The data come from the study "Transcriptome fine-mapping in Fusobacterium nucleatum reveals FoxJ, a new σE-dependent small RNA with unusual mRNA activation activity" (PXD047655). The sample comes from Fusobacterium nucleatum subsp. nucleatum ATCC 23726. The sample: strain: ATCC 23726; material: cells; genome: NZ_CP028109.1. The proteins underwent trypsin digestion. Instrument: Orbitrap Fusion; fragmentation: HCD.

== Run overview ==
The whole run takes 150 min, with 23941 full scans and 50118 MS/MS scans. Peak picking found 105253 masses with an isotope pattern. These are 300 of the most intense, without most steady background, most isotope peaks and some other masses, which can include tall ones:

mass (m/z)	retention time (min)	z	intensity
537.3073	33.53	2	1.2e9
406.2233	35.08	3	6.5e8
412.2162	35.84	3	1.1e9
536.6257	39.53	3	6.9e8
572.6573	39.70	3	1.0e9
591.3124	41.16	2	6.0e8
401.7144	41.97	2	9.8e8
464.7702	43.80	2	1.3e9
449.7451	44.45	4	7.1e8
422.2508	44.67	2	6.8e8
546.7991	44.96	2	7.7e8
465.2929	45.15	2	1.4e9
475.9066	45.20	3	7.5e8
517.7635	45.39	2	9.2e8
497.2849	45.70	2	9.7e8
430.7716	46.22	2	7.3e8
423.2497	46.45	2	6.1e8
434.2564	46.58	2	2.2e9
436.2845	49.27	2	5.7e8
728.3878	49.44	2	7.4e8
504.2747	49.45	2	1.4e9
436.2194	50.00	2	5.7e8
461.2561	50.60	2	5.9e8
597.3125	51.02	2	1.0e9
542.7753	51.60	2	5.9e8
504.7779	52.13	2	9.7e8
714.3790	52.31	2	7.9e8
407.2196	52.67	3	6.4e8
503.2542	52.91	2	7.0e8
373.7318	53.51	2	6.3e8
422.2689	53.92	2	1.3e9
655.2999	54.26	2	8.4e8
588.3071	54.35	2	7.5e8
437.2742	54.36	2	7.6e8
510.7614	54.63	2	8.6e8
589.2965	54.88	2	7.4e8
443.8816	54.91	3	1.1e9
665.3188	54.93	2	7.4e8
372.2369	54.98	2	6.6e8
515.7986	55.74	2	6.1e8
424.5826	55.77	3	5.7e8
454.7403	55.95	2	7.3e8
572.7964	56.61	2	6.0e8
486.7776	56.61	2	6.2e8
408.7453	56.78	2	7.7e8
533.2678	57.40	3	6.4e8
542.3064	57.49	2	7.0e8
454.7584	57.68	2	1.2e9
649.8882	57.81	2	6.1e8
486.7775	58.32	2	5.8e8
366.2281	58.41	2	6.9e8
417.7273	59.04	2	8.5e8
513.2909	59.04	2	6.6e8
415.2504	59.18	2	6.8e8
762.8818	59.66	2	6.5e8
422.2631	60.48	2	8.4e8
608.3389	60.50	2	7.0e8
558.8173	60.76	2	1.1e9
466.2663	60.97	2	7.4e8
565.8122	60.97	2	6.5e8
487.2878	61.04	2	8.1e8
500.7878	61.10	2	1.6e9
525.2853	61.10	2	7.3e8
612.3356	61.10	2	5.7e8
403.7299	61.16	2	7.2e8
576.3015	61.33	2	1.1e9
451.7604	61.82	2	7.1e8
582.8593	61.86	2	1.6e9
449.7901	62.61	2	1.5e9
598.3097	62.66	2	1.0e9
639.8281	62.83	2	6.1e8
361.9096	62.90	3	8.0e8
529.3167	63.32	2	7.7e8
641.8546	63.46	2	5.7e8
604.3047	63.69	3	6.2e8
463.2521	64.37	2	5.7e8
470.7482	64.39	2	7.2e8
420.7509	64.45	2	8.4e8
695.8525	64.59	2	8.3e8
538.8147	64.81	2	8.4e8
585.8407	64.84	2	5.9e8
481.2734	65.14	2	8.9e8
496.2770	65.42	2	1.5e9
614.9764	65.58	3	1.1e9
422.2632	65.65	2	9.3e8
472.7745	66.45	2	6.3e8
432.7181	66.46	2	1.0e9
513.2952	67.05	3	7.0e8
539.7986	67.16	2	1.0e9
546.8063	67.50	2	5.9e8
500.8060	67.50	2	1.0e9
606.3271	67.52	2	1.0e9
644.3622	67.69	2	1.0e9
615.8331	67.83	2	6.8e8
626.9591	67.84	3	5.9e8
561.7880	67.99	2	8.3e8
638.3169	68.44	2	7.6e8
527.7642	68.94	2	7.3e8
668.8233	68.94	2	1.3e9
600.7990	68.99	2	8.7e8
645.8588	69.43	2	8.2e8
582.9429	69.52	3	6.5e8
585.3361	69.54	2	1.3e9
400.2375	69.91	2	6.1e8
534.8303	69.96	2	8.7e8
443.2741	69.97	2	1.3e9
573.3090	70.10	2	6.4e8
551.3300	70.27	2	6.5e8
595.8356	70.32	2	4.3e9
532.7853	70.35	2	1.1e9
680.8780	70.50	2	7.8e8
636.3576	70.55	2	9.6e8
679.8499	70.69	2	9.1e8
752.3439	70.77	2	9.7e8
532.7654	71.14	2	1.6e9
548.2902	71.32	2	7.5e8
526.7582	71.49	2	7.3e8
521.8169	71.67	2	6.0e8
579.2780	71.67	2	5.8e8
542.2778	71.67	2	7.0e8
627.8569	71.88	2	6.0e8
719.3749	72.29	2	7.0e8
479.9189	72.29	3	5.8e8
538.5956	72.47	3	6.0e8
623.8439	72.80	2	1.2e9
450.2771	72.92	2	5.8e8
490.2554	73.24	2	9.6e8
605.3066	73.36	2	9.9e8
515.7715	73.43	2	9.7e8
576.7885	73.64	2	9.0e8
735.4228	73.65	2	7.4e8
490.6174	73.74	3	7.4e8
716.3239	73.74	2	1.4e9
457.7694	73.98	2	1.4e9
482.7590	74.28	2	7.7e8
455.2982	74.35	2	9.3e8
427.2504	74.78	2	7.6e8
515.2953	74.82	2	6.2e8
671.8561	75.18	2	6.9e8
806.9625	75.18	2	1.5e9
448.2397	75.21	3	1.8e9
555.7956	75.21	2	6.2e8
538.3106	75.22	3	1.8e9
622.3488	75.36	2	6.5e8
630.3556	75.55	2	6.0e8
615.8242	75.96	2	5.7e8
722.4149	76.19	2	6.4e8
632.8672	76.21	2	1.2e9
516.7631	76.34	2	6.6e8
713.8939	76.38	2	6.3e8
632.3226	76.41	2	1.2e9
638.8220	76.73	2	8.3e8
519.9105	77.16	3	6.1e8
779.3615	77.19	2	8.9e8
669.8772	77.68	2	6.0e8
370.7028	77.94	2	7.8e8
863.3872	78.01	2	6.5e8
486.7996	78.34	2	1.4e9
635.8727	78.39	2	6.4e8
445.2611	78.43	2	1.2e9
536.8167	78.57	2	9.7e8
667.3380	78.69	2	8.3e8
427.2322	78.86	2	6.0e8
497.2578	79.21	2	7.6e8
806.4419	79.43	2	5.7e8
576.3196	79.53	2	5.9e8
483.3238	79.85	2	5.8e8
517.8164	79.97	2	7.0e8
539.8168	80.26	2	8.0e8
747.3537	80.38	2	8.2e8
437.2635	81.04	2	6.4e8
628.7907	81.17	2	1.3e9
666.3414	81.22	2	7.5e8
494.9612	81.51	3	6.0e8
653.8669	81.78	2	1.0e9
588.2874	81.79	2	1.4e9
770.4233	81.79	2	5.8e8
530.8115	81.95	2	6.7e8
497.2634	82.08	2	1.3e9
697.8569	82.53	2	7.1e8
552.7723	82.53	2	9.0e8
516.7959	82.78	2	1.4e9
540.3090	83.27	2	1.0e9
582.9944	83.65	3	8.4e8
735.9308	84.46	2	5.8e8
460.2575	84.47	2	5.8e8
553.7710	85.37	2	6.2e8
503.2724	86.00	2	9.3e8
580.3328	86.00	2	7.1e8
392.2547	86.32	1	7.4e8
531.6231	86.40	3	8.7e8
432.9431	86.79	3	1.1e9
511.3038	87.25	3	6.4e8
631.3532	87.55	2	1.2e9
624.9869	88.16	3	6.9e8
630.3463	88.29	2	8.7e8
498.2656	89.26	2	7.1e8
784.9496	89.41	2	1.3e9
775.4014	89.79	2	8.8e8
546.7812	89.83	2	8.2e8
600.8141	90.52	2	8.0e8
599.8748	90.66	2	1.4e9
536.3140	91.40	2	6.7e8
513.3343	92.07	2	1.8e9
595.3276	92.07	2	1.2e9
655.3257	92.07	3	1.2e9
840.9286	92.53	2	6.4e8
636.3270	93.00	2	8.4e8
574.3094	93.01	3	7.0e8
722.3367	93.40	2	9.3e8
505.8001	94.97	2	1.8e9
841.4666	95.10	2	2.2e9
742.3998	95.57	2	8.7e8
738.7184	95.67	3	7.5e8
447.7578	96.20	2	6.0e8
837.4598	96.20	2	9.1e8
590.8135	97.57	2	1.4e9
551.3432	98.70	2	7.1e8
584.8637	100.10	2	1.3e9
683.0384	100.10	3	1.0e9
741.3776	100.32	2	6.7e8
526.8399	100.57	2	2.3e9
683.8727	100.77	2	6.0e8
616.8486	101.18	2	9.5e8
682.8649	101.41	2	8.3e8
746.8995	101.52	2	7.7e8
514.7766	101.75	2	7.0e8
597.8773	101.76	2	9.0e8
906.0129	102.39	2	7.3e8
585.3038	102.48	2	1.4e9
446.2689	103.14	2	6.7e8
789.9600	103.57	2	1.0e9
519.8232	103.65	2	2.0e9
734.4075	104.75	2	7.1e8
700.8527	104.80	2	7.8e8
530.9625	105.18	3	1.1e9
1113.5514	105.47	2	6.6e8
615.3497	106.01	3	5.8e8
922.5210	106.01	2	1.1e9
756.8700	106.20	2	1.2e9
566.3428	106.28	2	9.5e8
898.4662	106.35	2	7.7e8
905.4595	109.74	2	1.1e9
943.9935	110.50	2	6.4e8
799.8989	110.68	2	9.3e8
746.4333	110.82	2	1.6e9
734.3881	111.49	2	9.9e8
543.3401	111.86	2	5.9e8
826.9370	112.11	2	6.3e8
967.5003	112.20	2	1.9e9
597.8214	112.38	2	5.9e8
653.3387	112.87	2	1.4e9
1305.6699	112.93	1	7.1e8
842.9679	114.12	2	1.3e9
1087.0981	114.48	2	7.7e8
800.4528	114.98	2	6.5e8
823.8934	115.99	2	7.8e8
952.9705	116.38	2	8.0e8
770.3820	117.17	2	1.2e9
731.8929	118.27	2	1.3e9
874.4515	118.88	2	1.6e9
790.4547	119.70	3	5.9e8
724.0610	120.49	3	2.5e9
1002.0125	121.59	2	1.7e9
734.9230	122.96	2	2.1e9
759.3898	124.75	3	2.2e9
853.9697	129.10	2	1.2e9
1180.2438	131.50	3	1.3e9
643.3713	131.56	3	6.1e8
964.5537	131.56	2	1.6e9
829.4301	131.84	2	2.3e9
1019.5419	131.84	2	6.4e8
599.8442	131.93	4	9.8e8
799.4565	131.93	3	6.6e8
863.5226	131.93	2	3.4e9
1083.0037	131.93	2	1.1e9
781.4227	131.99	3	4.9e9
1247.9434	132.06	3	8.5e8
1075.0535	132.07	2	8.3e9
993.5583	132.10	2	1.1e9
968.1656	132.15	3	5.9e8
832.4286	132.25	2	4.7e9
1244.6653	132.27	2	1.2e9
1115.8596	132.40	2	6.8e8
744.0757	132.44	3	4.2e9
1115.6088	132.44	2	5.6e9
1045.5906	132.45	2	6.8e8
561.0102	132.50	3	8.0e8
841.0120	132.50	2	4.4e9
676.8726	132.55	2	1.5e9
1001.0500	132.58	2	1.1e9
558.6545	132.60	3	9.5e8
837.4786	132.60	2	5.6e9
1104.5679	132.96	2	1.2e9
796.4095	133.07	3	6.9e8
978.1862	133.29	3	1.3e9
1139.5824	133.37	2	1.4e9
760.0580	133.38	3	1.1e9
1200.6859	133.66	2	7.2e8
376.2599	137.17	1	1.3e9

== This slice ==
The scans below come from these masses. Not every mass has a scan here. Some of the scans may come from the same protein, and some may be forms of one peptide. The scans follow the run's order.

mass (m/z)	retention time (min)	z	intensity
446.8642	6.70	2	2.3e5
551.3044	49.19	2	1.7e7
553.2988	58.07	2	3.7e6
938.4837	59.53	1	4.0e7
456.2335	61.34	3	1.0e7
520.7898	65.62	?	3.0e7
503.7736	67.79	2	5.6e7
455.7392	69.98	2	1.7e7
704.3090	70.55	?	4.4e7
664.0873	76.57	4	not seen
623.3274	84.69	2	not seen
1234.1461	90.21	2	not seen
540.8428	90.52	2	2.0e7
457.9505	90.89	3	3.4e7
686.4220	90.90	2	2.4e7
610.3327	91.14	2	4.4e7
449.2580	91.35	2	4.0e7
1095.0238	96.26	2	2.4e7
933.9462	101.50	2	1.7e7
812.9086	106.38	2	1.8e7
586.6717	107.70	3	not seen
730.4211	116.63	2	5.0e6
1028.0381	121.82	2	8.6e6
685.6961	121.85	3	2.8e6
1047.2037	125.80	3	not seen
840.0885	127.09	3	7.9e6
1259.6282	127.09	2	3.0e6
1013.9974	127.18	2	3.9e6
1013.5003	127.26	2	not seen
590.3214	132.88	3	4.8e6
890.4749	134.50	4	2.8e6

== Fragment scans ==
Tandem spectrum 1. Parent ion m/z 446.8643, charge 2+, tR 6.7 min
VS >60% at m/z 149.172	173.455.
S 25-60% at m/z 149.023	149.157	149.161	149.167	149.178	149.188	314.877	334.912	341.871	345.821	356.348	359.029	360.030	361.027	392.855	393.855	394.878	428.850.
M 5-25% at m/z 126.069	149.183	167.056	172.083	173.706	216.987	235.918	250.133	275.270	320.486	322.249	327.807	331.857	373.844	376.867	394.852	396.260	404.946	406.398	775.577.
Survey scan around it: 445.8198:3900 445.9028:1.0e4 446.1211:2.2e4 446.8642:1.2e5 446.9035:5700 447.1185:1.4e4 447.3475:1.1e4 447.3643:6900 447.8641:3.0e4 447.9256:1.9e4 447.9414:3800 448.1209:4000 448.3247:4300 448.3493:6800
ID: no reliable match

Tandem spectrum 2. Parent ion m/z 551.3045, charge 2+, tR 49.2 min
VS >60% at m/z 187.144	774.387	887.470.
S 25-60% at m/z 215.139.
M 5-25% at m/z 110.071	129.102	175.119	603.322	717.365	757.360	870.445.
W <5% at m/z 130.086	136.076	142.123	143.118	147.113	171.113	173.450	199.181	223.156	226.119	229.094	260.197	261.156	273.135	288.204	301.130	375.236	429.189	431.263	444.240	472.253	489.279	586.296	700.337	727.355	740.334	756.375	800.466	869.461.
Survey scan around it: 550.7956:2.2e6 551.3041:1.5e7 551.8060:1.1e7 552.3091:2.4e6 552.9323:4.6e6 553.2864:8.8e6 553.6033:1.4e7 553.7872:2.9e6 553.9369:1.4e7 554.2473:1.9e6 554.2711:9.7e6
ID: TIIGNNNSIR (99%)
Source protein: Acyl-[acyl-carrier-protein]--UDP-N-acetylglucosamine O-acyltransferase (lpxA, Q8RFU2)
Marked peaks:
int(IG-CO)	143.118
int(IG)	171.113
y1	175.119
a2	187.144
b2	215.139
int(NN)	229.094
y2	288.204
y3	375.236
y8 2+	444.240
y4-NH3	472.253
y4	489.279
y5-NH3	586.296
y5	603.322
y6-NH3	700.337
y6	717.365
y7-H2O	756.375
y7-NH3	757.360
y7	774.387
y8-H2O	869.461
y8-NH3	870.445
y8	887.470

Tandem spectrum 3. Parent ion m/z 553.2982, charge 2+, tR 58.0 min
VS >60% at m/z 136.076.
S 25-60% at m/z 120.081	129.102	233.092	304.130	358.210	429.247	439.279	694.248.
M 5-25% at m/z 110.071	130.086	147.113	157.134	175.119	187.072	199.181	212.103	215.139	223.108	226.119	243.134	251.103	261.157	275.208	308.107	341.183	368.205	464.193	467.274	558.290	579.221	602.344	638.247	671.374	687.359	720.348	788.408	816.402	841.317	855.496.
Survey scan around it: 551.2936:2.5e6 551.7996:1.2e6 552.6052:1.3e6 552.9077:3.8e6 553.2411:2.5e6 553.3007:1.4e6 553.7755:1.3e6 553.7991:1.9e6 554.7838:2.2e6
ID: YSAIIEAPNK (99%)
Source protein: histidine kinase (HMPREF0397_1826, D5RF40)
Marked peaks:
y1-H2O	129.102
y1-NH3	130.086
imm(Y)	136.076
y1	147.113
int(PN)	212.103
int(IE-CO)	215.139
a2	223.108
b2-H2O	233.092
int(IE)	243.134
b2	251.103
y2	261.157
b3-H2O	304.130
y3-NH3	341.183
y3	358.210
y4	429.247
y5	558.290
y6	671.374
y8	855.496
Likely co-fragmented peptide: RPNVYGEFDDC(cam)ER, 3+, precursor 552.91. Ions: y1 175.119, b3 368.205, y3 464.193, b4 467.274, y4 579.221, b6 687.359, y5 694.248, b7 816.402, y6 841.317

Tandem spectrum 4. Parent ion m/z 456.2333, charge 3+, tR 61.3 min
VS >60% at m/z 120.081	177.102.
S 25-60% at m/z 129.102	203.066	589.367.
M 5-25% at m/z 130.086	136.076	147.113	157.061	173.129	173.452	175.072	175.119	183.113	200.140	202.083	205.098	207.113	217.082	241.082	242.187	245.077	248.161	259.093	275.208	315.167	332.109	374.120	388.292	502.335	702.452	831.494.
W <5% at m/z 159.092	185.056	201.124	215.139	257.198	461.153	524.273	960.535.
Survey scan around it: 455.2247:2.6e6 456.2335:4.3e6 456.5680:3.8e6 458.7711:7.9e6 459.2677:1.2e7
ID: GFSDEEISNLKK (99%)
Source protein: Acyl-[acyl-carrier-protein]--UDP-N-acetylglucosamine O-acyltransferase (lpxA, Q8RFU2)
Marked peaks:
imm(F)	120.081
y1-H2O	129.102
y1-NH3	130.086
y1	147.113
int(IS-CO)	173.129
int(SD-CO)	175.072
a2	177.102
int(IS-H2O)	183.113
int(SD-H2O)	185.056
int(IS)	201.124
int(SN)	202.083
int(SD)	203.066
b2	205.098
int(DE-CO)	217.082
int(EE-H2O)	241.082
int(LK)	242.187
int(DE)	245.077
y2-H2O	257.198
int(EE)	259.093
y2	275.208
int(ISN)	315.167
int(SDE)	332.109
int(DEE)	374.120
y3	388.292
int(SDEE)	461.153
y4	502.335
y5	589.367
y6	702.452
y7	831.494
y8	960.535

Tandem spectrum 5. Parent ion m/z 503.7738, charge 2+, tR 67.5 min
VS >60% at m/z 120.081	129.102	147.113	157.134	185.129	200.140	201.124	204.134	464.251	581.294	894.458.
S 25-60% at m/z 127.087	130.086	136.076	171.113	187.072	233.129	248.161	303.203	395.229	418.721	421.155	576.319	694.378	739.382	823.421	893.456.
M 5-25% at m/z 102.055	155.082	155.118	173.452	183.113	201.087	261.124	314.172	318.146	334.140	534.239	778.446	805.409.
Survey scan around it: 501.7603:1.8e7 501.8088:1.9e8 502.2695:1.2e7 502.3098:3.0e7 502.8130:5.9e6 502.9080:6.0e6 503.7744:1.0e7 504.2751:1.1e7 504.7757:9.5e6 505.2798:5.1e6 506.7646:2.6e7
ID: IGPYC(cam)IVGK (99%)
Source protein: Acyl-[acyl-carrier-protein]--UDP-N-acetylglucosamine O-acyltransferase (lpxA, Q8RFU2)
Marked peaks:
y1-H2O	129.102
y1-NH3	130.086
imm(Y)	136.076
y1	147.113
b2	171.113
y2	204.134
y3	303.203
int(GPY)	318.146
y7 2+	418.721
int(PYC(cam))	421.155
int(PYC(cam)I)	534.239
y5	576.319
y6	739.382
y8	893.456
Likely co-fragmented peptide: IAEIGEFTK, 2+, precursor 504.28. Ions: b2 185.129, y2 248.161, b3 314.172, y3 395.229, y5 581.294, y6 694.378, y7 823.421, y8 894.458

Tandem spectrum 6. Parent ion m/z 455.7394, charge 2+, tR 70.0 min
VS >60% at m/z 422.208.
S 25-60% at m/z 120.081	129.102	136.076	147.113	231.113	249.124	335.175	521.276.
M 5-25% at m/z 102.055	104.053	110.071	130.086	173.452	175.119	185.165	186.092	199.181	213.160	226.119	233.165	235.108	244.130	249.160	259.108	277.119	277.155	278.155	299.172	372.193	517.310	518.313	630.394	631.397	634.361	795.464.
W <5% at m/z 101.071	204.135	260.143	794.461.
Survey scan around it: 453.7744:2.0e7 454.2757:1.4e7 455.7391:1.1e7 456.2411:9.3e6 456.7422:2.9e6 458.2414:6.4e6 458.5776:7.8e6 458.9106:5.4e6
ID: EFLVSGMK (99%)
Source protein: Precorrin-3B C(17)-methyltransferase (cobJ, D5R9Z3)
Marked peaks:
a1	102.055
imm(M)	104.053
imm(F)	120.081
y1-H2O	129.102
y1-NH3	130.086
y1	147.113
int(LV-CO)	185.165
int(LV)	213.160
int(VSG-H2O)	226.119
int(VSG)	244.130
a2	249.124
b2-H2O	259.108
y2-H2O	260.143
b2	277.119
y2	278.155
y3	335.175
b3-H2O	372.193
y4	422.208
y5	521.276
y6	634.361

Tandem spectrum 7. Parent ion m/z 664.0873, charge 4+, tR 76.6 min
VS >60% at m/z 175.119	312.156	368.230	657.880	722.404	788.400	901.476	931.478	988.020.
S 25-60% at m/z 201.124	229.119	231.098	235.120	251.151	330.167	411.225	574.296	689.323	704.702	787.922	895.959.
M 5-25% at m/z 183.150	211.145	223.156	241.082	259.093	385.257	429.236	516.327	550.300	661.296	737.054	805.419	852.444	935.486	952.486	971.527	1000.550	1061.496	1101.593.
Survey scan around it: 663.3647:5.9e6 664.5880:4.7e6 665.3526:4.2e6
ID: EEVSPHLASEMEGTRIEIENVKR (99%)
Source protein: a variant or close relative of ATP-dependent dethiobiotin synthetase BioD (bioD, Q8RET9)
Marked peaks:
y1	175.119
int(EV-CO)	201.124
int(HL-CO)	223.156
int(EV)	229.119
a2	231.098
int(PH)	235.120
b2-H2O	241.082
int(HL)	251.151
b2	259.093
a3	330.167
y3-NH3	385.257
y4	516.327
y11 2+	657.880
b6-H2O	661.296
y18 3+	704.702
y12 2+	722.404
y19 3+	737.054
y13 2+	787.922
y14 2+	852.444
y15 2+	895.959
y16 2+	931.478
y17 2+	988.020
b10-H2O	1061.496

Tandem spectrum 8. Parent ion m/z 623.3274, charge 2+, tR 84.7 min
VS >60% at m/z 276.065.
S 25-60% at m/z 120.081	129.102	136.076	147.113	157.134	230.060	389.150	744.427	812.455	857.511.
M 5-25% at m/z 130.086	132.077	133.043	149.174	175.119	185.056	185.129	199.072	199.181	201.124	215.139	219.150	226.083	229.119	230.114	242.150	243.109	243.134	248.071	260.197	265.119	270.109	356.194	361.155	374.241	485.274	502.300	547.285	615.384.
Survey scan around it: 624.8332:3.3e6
ID: C(cam)DIIELQNLK (99%)
Source protein: Pyridoxal phosphate homeostasis protein (HMPREF3221_00654, A0A133P6A6)
Marked peaks:
y1-H2O	129.102
y1-NH3	130.086
a1	133.043
y1	147.113
int(DI-CO)	201.124
int(IE-CO)	215.139
int(DI)	229.119
int(LQ)	242.150
int(QN)	243.109
int(IE)	243.134
a2	248.071
y2	260.197
b2	276.065
int(LQN)	356.194
a3	361.155
y3	374.241
b3	389.150
y4-NH3	485.274
y4	502.300
y5	615.384
y6	744.427
y7	857.511

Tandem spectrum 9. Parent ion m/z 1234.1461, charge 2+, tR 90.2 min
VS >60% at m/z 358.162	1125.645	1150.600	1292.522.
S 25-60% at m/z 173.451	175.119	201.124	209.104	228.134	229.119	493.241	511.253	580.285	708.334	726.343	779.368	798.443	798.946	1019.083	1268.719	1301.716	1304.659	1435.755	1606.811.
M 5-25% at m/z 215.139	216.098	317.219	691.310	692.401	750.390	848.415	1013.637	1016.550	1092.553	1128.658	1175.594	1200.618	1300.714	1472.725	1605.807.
ID: no peptide assigned

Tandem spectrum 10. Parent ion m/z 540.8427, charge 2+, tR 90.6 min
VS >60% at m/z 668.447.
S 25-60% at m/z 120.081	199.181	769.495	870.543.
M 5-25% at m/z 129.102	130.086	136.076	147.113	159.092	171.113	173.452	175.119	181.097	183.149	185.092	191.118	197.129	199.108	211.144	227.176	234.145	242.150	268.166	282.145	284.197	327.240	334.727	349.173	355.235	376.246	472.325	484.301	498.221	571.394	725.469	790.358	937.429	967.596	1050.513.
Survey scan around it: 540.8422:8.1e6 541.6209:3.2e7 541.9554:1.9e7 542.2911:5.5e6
ID: LPTTPVALLR (99%)
Source protein: Precorrin-3B C(17)-methyltransferase (cobJ, D5R9Z3)
Marked peaks:
int(VA)	171.113
y1	175.119
int(PT-H2O)	181.097
a2	183.149
int(PV)	197.129
int(PT)	199.108
int(LL-CO)	199.181
b2	211.144
int(LL)	227.176
int(PVA)	268.166
a3	284.197
y6 2+	334.727
y7-H2O 2+	376.246
y4	472.325
y9 2+	484.301
y5	571.394
y6	668.447
y7	769.495
y8	870.543
y9	967.596

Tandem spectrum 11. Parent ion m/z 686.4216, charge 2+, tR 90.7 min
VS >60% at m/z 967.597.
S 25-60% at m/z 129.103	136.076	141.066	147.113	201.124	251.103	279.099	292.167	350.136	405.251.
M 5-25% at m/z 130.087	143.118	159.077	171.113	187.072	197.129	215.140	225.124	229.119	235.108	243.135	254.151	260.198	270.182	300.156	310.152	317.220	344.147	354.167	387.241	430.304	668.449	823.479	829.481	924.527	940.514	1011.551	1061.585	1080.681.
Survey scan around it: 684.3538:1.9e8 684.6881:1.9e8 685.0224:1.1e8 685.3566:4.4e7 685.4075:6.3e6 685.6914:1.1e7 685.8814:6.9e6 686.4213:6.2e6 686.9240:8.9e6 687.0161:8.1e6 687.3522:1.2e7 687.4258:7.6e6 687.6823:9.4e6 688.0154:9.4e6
ID: YKLPTTPVALLR (90%)
Source protein: Precorrin-3B C(17)-methyltransferase (cobJ, D5R9Z3)
Marked peaks:
imm(Y)	136.076
b2	292.167
int(PTT)	300.156
b3-H2O	387.241
b3	405.251
y6	668.449
y9	967.597
y10	1080.681

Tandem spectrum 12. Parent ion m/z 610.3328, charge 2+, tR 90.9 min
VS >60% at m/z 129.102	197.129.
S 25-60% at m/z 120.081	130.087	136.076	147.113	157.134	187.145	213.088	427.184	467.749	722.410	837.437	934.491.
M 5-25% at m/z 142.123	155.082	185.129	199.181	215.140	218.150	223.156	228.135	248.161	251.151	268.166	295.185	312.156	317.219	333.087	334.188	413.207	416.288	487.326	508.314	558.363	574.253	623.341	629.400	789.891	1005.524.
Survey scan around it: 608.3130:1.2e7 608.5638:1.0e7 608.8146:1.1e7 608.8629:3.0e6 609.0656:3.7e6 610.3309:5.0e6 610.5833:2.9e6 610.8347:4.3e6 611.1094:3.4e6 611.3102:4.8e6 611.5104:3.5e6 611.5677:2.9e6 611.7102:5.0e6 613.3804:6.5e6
ID: LTAPDVDFLTK (99%)
Source protein: ATP-dependent dethiobiotin synthetase BioD (bioD, Q8RET9)
Marked peaks:
imm(F)	120.081
y1-H2O	129.102
y1-NH3	130.087
y1	147.113
a2	187.145
b2-H2O	197.129
int(PD)	213.088
b2	215.140
y2	248.161
b3-H2O	268.166
int(PDV)	312.156
int(PDVD)	427.184
y8 2+	467.749
y4	508.314
int(PDVDF)	574.253
y5	623.341
y6	722.410
y7	837.437
y8	934.491
y9	1005.524
Likely co-fragmented peptide: ILQMHANNREEIEHVYC(cam)GDIAAAVGLK, 5+, precursor 611.11. Ions: y3 317.219, y4 416.288, y5 487.326, y6 558.363, y7 629.400

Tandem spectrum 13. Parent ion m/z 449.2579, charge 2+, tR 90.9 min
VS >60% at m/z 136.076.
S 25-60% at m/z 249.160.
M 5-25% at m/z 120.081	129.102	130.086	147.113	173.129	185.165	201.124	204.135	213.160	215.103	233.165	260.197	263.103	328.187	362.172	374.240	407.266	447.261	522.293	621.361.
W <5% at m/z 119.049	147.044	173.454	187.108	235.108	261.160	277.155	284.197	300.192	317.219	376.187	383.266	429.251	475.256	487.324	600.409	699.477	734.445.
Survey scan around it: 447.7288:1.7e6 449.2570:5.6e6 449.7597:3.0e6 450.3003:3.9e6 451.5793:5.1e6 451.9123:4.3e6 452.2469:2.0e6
ID: YLVDFIK (99%)
Source protein: Acyl-[acyl-carrier-protein]--UDP-N-acetylglucosamine O-acyltransferase (lpxA, Q8RFU2)
Marked peaks:
imm(F)	120.081
y1-H2O	129.102
y1-NH3	130.086
imm(Y)	136.076
y1	147.113
int(LV-CO)	185.165
int(VD-CO)	187.108
int(LV)	213.160
int(VD)	215.103
int(FI-CO)	233.165
int(DF-CO)	235.108
a2	249.160
y2	260.197
int(FI)	261.160
int(DF)	263.103
b2	277.155
int(LVD)	328.187
int(VDF)	362.172
int(DFI)	376.187
y3	407.266
int(LVDF)	475.256
y4	522.293
y5	621.361
y6	734.445

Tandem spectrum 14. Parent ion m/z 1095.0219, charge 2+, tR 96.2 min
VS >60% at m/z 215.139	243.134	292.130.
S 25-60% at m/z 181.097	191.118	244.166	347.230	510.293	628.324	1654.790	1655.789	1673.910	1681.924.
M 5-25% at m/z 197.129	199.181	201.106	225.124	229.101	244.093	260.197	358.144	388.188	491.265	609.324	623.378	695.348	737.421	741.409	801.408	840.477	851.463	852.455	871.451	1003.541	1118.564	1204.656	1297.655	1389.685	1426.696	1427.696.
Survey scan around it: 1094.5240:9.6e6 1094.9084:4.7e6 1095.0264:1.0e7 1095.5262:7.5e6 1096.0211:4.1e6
ID: no peptide assigned
Seems to contain ions of: EIYQPMEGFNQNNIYSLK, 2+, precursor 1094.53. Ions: b2 243.134, y2 260.197, y3 347.230, y4 510.293, y5 623.378, y6 737.421, y7 851.463, y11 1297.655, y12 1426.696, y14 1654.790

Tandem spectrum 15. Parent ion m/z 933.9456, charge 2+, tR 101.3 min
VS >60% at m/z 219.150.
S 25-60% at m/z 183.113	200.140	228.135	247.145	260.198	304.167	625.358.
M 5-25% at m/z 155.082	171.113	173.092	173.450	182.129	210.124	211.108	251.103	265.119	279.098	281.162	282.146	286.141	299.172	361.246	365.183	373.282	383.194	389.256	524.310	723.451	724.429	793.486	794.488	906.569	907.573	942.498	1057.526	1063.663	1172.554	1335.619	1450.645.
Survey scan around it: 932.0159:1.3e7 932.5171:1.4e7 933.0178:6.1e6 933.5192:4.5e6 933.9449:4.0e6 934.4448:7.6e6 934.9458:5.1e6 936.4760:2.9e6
ID: FVGIDYDDSMVTYTLK (99%)
Source protein: ATP-dependent dethiobiotin synthetase BioD (bioD, Q8RET9)
Marked peaks:
int(GI)	171.113
a2	219.150
b2	247.145
int(DY-CO)	251.103
y2	260.198
int(TY)	265.119
int(DY)	279.098
int(GID)	286.141
b3	304.167
y3	361.246
y4	524.310
y5	625.358
y6	724.429
y8	942.498
y9	1057.526
y10	1172.554
y11	1335.619
y12	1450.645

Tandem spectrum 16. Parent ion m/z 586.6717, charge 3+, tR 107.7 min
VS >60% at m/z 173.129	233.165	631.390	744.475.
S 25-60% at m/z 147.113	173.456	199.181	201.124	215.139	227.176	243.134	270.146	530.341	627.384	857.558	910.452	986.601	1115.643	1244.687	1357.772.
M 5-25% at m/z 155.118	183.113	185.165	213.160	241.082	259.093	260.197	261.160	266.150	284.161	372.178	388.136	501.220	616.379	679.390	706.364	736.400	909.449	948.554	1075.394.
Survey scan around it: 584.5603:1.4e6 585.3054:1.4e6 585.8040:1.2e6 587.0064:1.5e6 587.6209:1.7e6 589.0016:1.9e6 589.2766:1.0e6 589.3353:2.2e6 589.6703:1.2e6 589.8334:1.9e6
ID: SIKTNVEEILQDIKK (90%)
Source protein: Pyridoxal phosphate homeostasis protein (HMPREF3221_00654, A0A133P6A6)
Marked peaks:
y1	147.113
a2	173.129
b2-H2O	183.113
b2	201.124
int(EEI)	372.178
y5	631.390
y6	744.475
y7	857.558
y8	986.601
y9	1115.643

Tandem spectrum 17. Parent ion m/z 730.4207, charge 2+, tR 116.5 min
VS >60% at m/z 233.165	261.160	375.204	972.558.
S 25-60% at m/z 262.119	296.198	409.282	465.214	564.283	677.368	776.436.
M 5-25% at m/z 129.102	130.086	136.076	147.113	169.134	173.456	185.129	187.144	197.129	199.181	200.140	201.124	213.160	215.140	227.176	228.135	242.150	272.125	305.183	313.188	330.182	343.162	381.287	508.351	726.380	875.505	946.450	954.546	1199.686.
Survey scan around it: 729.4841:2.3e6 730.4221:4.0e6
ID: LFNLPVVLVC(cam)GTK (99%)
Source protein: ATP-dependent dethiobiotin synthetase BioD (bioD, Q8RET9)
Marked peaks:
y1-H2O	129.102
y1-NH3	130.086
y1	147.113
int(PV-CO)	169.134
int(PV)	197.129
int(NL-CO)	200.140
int(VL)	213.160
int(NL)	228.135
a2	233.165
b2	261.160
int(FN)	262.119
int(PVV)	296.198
y3	305.183
y6-H2O 2+	330.182
b3	375.204
int(LPVV)	409.282
y4	465.214
int(PVVLV)	508.351
y5	564.283
y6	677.368
y7	776.436
y8	875.505
y9-H2O	954.546
y9	972.558
y11	1199.686

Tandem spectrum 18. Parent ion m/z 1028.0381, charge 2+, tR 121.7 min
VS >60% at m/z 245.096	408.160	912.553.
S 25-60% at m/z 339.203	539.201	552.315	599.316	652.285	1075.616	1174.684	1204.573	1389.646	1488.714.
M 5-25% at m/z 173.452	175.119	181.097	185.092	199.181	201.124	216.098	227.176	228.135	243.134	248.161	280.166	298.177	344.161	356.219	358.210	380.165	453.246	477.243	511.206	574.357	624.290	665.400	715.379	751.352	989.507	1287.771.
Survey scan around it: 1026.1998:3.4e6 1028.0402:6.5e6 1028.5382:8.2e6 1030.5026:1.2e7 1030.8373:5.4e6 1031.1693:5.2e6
ID: DIPM(ox)YMIVYPLQNVITK isolated at M+1 (90%)
Source protein: ABC transporter, substrate-binding protein, family 5 (oppA3, D5RBV3)
Marked peaks:
a2	201.124
y2	248.161
a3	298.177
int(PLQ)	339.203
int(PM(ox)Y)	408.160
int(PLQN)	453.246
int(PM(ox)YM)	539.201
int(PLQNV)	552.315
y5	574.357
int(PM(ox)YMI)	652.285
int(PLQNVI)	665.400
int(PM(ox)YMIV)	751.352
y8	912.553
y9	1075.616
y10	1174.684
y11	1287.771

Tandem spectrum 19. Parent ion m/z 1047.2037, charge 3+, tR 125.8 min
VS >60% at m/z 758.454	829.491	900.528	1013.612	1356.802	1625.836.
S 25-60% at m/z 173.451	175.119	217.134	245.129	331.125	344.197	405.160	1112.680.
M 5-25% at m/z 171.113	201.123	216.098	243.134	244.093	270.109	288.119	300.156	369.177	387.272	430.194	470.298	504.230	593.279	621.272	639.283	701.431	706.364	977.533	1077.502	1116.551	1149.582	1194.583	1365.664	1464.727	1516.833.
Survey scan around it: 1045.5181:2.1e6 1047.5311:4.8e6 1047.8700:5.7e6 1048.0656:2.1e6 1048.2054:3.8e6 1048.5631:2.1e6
ID: IGSYSMIGGASAVSQDVC(cam)PFVLAAGNTVVLR (90%)
Source protein: Acyl-[acyl-carrier-protein]--UDP-N-acetylglucosamine O-acyltransferase (lpxA, Q8RFU2)
Marked peaks:
b2	171.113
y1	175.119
int(TV)	201.123
int(SQ)	216.098
int(PF-CO)	217.134
int(QD)	244.093
int(PF)	245.129
int(SQD)	331.125
int(PFV)	344.197
y3	387.272
int(C(cam)PF)	405.160
int(VSQD)	430.194
int(VC(cam)PF)	504.230
b6-H2O	621.272
b6	639.283
y6	701.431
y7	758.454
y8	829.491
y9	900.528
y10	1013.612
b12-H2O	1077.502
y11	1112.680
b13	1194.583
y13	1356.802
y14	1516.833
Likely co-fragmented peptide: DATVLEVTDGC(cam)LLIETSEK, 2+, precursor 1047.02. Ions: b3 288.119, y5 593.279, y6 706.364, y10 1149.582, y12 1365.664, y13 1464.727

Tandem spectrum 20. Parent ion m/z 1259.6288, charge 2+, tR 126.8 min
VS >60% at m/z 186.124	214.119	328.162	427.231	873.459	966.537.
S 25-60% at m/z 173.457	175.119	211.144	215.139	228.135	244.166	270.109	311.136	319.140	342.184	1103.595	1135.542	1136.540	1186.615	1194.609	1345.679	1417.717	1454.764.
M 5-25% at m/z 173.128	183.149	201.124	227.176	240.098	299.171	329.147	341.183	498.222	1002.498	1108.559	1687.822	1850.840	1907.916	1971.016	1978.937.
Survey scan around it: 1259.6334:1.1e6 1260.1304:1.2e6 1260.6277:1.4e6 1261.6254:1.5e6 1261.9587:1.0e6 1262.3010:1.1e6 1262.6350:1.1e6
ID: NVNVIAGYTTYVDLVRDEFSDK (90%)
Source protein: Precorrin-3B C(17)-methyltransferase (cobJ, D5R9Z3)
Marked peaks:
a2	186.124
b2	214.119
b3-NH3	311.136
b3	328.162
b4	427.231
y9	1108.559
y14	1687.822
y16	1907.916
y17	1978.937

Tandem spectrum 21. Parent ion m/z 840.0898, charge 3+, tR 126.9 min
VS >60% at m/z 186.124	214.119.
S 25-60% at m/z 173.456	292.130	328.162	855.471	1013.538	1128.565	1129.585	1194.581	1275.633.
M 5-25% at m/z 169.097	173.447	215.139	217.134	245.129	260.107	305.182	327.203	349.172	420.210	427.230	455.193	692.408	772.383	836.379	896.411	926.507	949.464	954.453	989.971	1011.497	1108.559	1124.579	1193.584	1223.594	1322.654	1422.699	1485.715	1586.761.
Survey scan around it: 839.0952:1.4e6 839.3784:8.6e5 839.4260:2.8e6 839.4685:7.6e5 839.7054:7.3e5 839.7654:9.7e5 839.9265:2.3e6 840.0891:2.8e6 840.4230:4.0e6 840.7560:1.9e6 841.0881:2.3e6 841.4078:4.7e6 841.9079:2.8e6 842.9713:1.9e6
The same neutral mass as scan 20, at another charge and at about the same time. The peaks in common include scan 20's b2, b3, b4 and y9.
ID: NVNVIAGYTTYVDLVRDEFSDK (99%)
Source protein: Precorrin-3B C(17)-methyltransferase (cobJ, D5R9Z3)
Marked peaks:
a2	186.124
b2	214.119
int(AGY)	292.130
int(NVI)	327.203
b3	328.162
y3	349.172
b4	427.230
y7	896.411
y16 2+	954.453
y17 2+	989.971
y9	1108.559
y21-H2O 2+	1193.584
y10	1223.594
y11	1322.654
y12	1485.715
y13	1586.761

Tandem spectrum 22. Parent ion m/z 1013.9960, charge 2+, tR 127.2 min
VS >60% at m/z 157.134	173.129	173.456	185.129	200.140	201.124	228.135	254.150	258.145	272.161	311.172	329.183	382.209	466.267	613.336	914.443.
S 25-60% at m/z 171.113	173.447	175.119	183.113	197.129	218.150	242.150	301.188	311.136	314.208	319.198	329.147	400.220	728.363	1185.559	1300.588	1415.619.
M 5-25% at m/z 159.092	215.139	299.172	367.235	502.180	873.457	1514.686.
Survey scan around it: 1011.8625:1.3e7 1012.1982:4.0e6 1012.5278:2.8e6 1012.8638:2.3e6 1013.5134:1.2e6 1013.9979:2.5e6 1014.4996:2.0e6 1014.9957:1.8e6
ID: AISLGAVDN(deam)GDVWDFFTAK (99%)
Source protein: Alcohol dehydrogenase, iron-dependent (bdhA, D5RDA9)
Marked peaks:
a2	157.134
imm(W)	159.092
int(LG)	171.113
b2	185.129
y2-H2O	200.140
y2-NH3	201.124
y2	218.150
int(GAV)	228.135
int(LGA)	242.150
b3-H2O	254.150
int(SLG)	258.145
b3	272.161
y3-H2O	301.188
int(ISL)	314.208
y3	319.198
int(SLGA)	329.183
b4-H2O	367.235
y4	466.267
y5	613.336
y6	728.363
y7	914.443
y10	1185.559
y11	1300.588
y12	1415.619
y13	1514.686

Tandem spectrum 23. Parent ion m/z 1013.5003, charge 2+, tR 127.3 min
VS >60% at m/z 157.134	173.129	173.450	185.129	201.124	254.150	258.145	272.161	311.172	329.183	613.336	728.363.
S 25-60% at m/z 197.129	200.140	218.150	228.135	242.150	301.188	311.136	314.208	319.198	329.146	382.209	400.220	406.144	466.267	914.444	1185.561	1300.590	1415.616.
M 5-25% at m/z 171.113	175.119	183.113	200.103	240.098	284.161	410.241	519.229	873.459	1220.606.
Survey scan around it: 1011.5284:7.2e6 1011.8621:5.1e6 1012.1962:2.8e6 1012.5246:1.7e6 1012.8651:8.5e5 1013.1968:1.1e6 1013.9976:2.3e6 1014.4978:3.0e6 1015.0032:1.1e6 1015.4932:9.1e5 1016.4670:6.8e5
Relative to scan 22, this peptide measures about 0.99 Da lighter. The peaks in common include that scan's b3, y2, y3, y4, y5, y6, y7 and y10.
ID: AISLGAVDNGDVWDFFTAK (98%)
Source protein: Alcohol dehydrogenase, iron-dependent (bdhA, D5RDA9)
Marked peaks:
a2	157.134
int(LG)	171.113
b2	185.129
y2-H2O	200.140
y2-NH3	201.124
y2	218.150
int(GAV)	228.135
int(LGA)	242.150
b3-H2O	254.150
int(SLG)	258.145
b3	272.161
y3-H2O	301.188
int(ISL)	314.208
y3	319.198
int(VDN)	329.146
int(SLGA)	329.183
y4	466.267
y5	613.336
y6	728.363
y7	914.444
y10	1185.561

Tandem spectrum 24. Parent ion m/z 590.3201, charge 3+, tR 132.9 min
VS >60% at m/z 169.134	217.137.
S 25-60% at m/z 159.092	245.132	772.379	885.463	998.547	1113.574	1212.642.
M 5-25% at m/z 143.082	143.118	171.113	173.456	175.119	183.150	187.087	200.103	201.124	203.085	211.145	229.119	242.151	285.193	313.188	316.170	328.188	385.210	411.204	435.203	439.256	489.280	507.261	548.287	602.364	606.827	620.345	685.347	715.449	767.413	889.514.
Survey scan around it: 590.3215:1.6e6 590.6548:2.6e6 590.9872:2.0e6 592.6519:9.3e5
ID: LMAAGIVDILSHLMER (99%)
Source protein: Alcohol dehydrogenase, iron-dependent (bdhA, D5RDA9)
Marked peaks:
int(AA)	143.082
int(GI-CO)	143.118
int(GI)	171.113
y1	175.119
int(AAG)	200.103
int(LS)	201.124
int(MA)	203.085
a2	217.137
int(DI)	229.119
int(AGI)	242.151
b2	245.132
int(AAGI)	313.188
b3	316.170
int(IVD)	328.188
int(GIVD)	385.210
y3	435.203
y4	548.287
y10 2+	606.827
y5	685.347
y6	772.379
y7	885.463
y8	998.547
y9	1113.574
y10	1212.642

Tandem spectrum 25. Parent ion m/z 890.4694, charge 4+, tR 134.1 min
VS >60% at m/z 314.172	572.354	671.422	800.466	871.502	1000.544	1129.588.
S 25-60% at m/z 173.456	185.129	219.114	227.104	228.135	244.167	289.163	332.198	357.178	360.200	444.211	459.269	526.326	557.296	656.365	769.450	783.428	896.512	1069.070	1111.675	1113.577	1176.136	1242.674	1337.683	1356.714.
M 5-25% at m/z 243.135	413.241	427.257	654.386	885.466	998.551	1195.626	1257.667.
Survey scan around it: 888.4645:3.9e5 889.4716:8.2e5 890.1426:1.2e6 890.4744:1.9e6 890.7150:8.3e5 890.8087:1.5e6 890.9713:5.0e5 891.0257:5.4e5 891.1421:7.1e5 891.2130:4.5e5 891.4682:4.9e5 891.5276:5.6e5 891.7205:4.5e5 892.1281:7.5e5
ID: FAILNPEVC(cam)YTIPDRLMAAGIVDILSHLMER isolated at M+1 (85%); else something else (15%)
Source protein: Alcohol dehydrogenase, iron-dependent (bdhA, D5RDA9)
Marked peaks:
b2	219.114
b3	332.198
y9 2+	557.296
y7	885.466
y8	998.551
y19 2+	1069.070
y9	1113.577
y21 2+	1176.136
y10-NH3	1195.626
y22 2+	1257.667
y23 2+	1337.683

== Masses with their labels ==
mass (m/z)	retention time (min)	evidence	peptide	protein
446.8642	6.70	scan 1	no label	-
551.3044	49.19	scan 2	TIIGNNNSIR	lpxA
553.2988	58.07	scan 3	YSAIIEAPNK	histidine kinase (D5RF40)
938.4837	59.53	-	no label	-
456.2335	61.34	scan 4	GFSDEEISNLKK	lpxA
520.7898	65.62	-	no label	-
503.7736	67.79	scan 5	IGPYC(cam)IVGK	lpxA
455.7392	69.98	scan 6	EFLVSGMK	cobJ
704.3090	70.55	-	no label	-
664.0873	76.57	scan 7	EEVSPHLASEMEGTRIEIENVKR	a variant or close relative of bioD
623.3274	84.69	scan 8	C(cam)DIIELQNLK	Pyridoxal phosphate homeostasis protein (A0A133P6A6)
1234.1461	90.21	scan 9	no label	-
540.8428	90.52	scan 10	LPTTPVALLR	cobJ
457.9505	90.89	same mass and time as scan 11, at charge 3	YKLPTTPVALLR	cobJ
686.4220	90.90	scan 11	YKLPTTPVALLR	cobJ
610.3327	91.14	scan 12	LTAPDVDFLTK	bioD
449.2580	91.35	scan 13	YLVDFIK	lpxA
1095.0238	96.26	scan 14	no label	-
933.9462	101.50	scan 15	FVGIDYDDSMVTYTLK	bioD
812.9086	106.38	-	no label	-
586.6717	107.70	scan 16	SIKTNVEEILQDIKK	Pyridoxal phosphate homeostasis protein (A0A133P6A6)
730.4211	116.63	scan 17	LFNLPVVLVC(cam)GTK	bioD
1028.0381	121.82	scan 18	DIPM(ox)YMIVYPLQNVITK isolated at M+1	oppA3
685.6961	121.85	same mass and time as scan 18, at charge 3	DIPM(ox)YMIVYPLQNVITK isolated at M+1	oppA3
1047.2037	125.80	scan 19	IGSYSMIGGASAVSQDVC(cam)PFVLAAGNTVVLR	lpxA
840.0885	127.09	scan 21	NVNVIAGYTTYVDLVRDEFSDK	cobJ
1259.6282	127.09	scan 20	NVNVIAGYTTYVDLVRDEFSDK	cobJ
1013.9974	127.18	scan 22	AISLGAVDN(deam)GDVWDFFTAK	bdhA
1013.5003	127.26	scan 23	AISLGAVDNGDVWDFFTAK	bdhA
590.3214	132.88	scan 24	LMAAGIVDILSHLMER	bdhA
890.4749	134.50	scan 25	FAILNPEVC(cam)YTIPDRLMAAGIVDILSHLMER isolated at M+1	bdhA

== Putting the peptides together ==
- Scans 2, 4, 5, 13 and 19: 5 peptides of Acyl-[acyl-carrier-protein]--UDP-N-acetylglucosamine O-acyltransferase (lpxA, Q8RFU2). These scans cover residues 22-30, 80-89, 160-190, 201-212 and 243-249 of its 257 residues.
- Scans 6, 10, 11, 20 and 21: 4 peptides of Precorrin-3B C(17)-methyltransferase (cobJ, D5R9Z3). These scans cover residues 29-58 and 182-193 of its 249 residues.
- Scans 7, 12, 15 and 17: 4 peptides of ATP-dependent dethiobiotin synthetase BioD (bioD, Q8RET9) or of its close relatives.
- Scans 8 and 16: 2 peptides of Pyridoxal phosphate homeostasis protein (HMPREF3221_00654, A0A133P6A6). These scans cover residues 2-16 and 141-150 of its 223 residues.
- Scans 22, 23, 24 and 25: 3 peptides of Alcohol dehydrogenase, iron-dependent (bdhA, D5RDA9). These scans cover residues 111-129 and 177-207 of its 385 residues.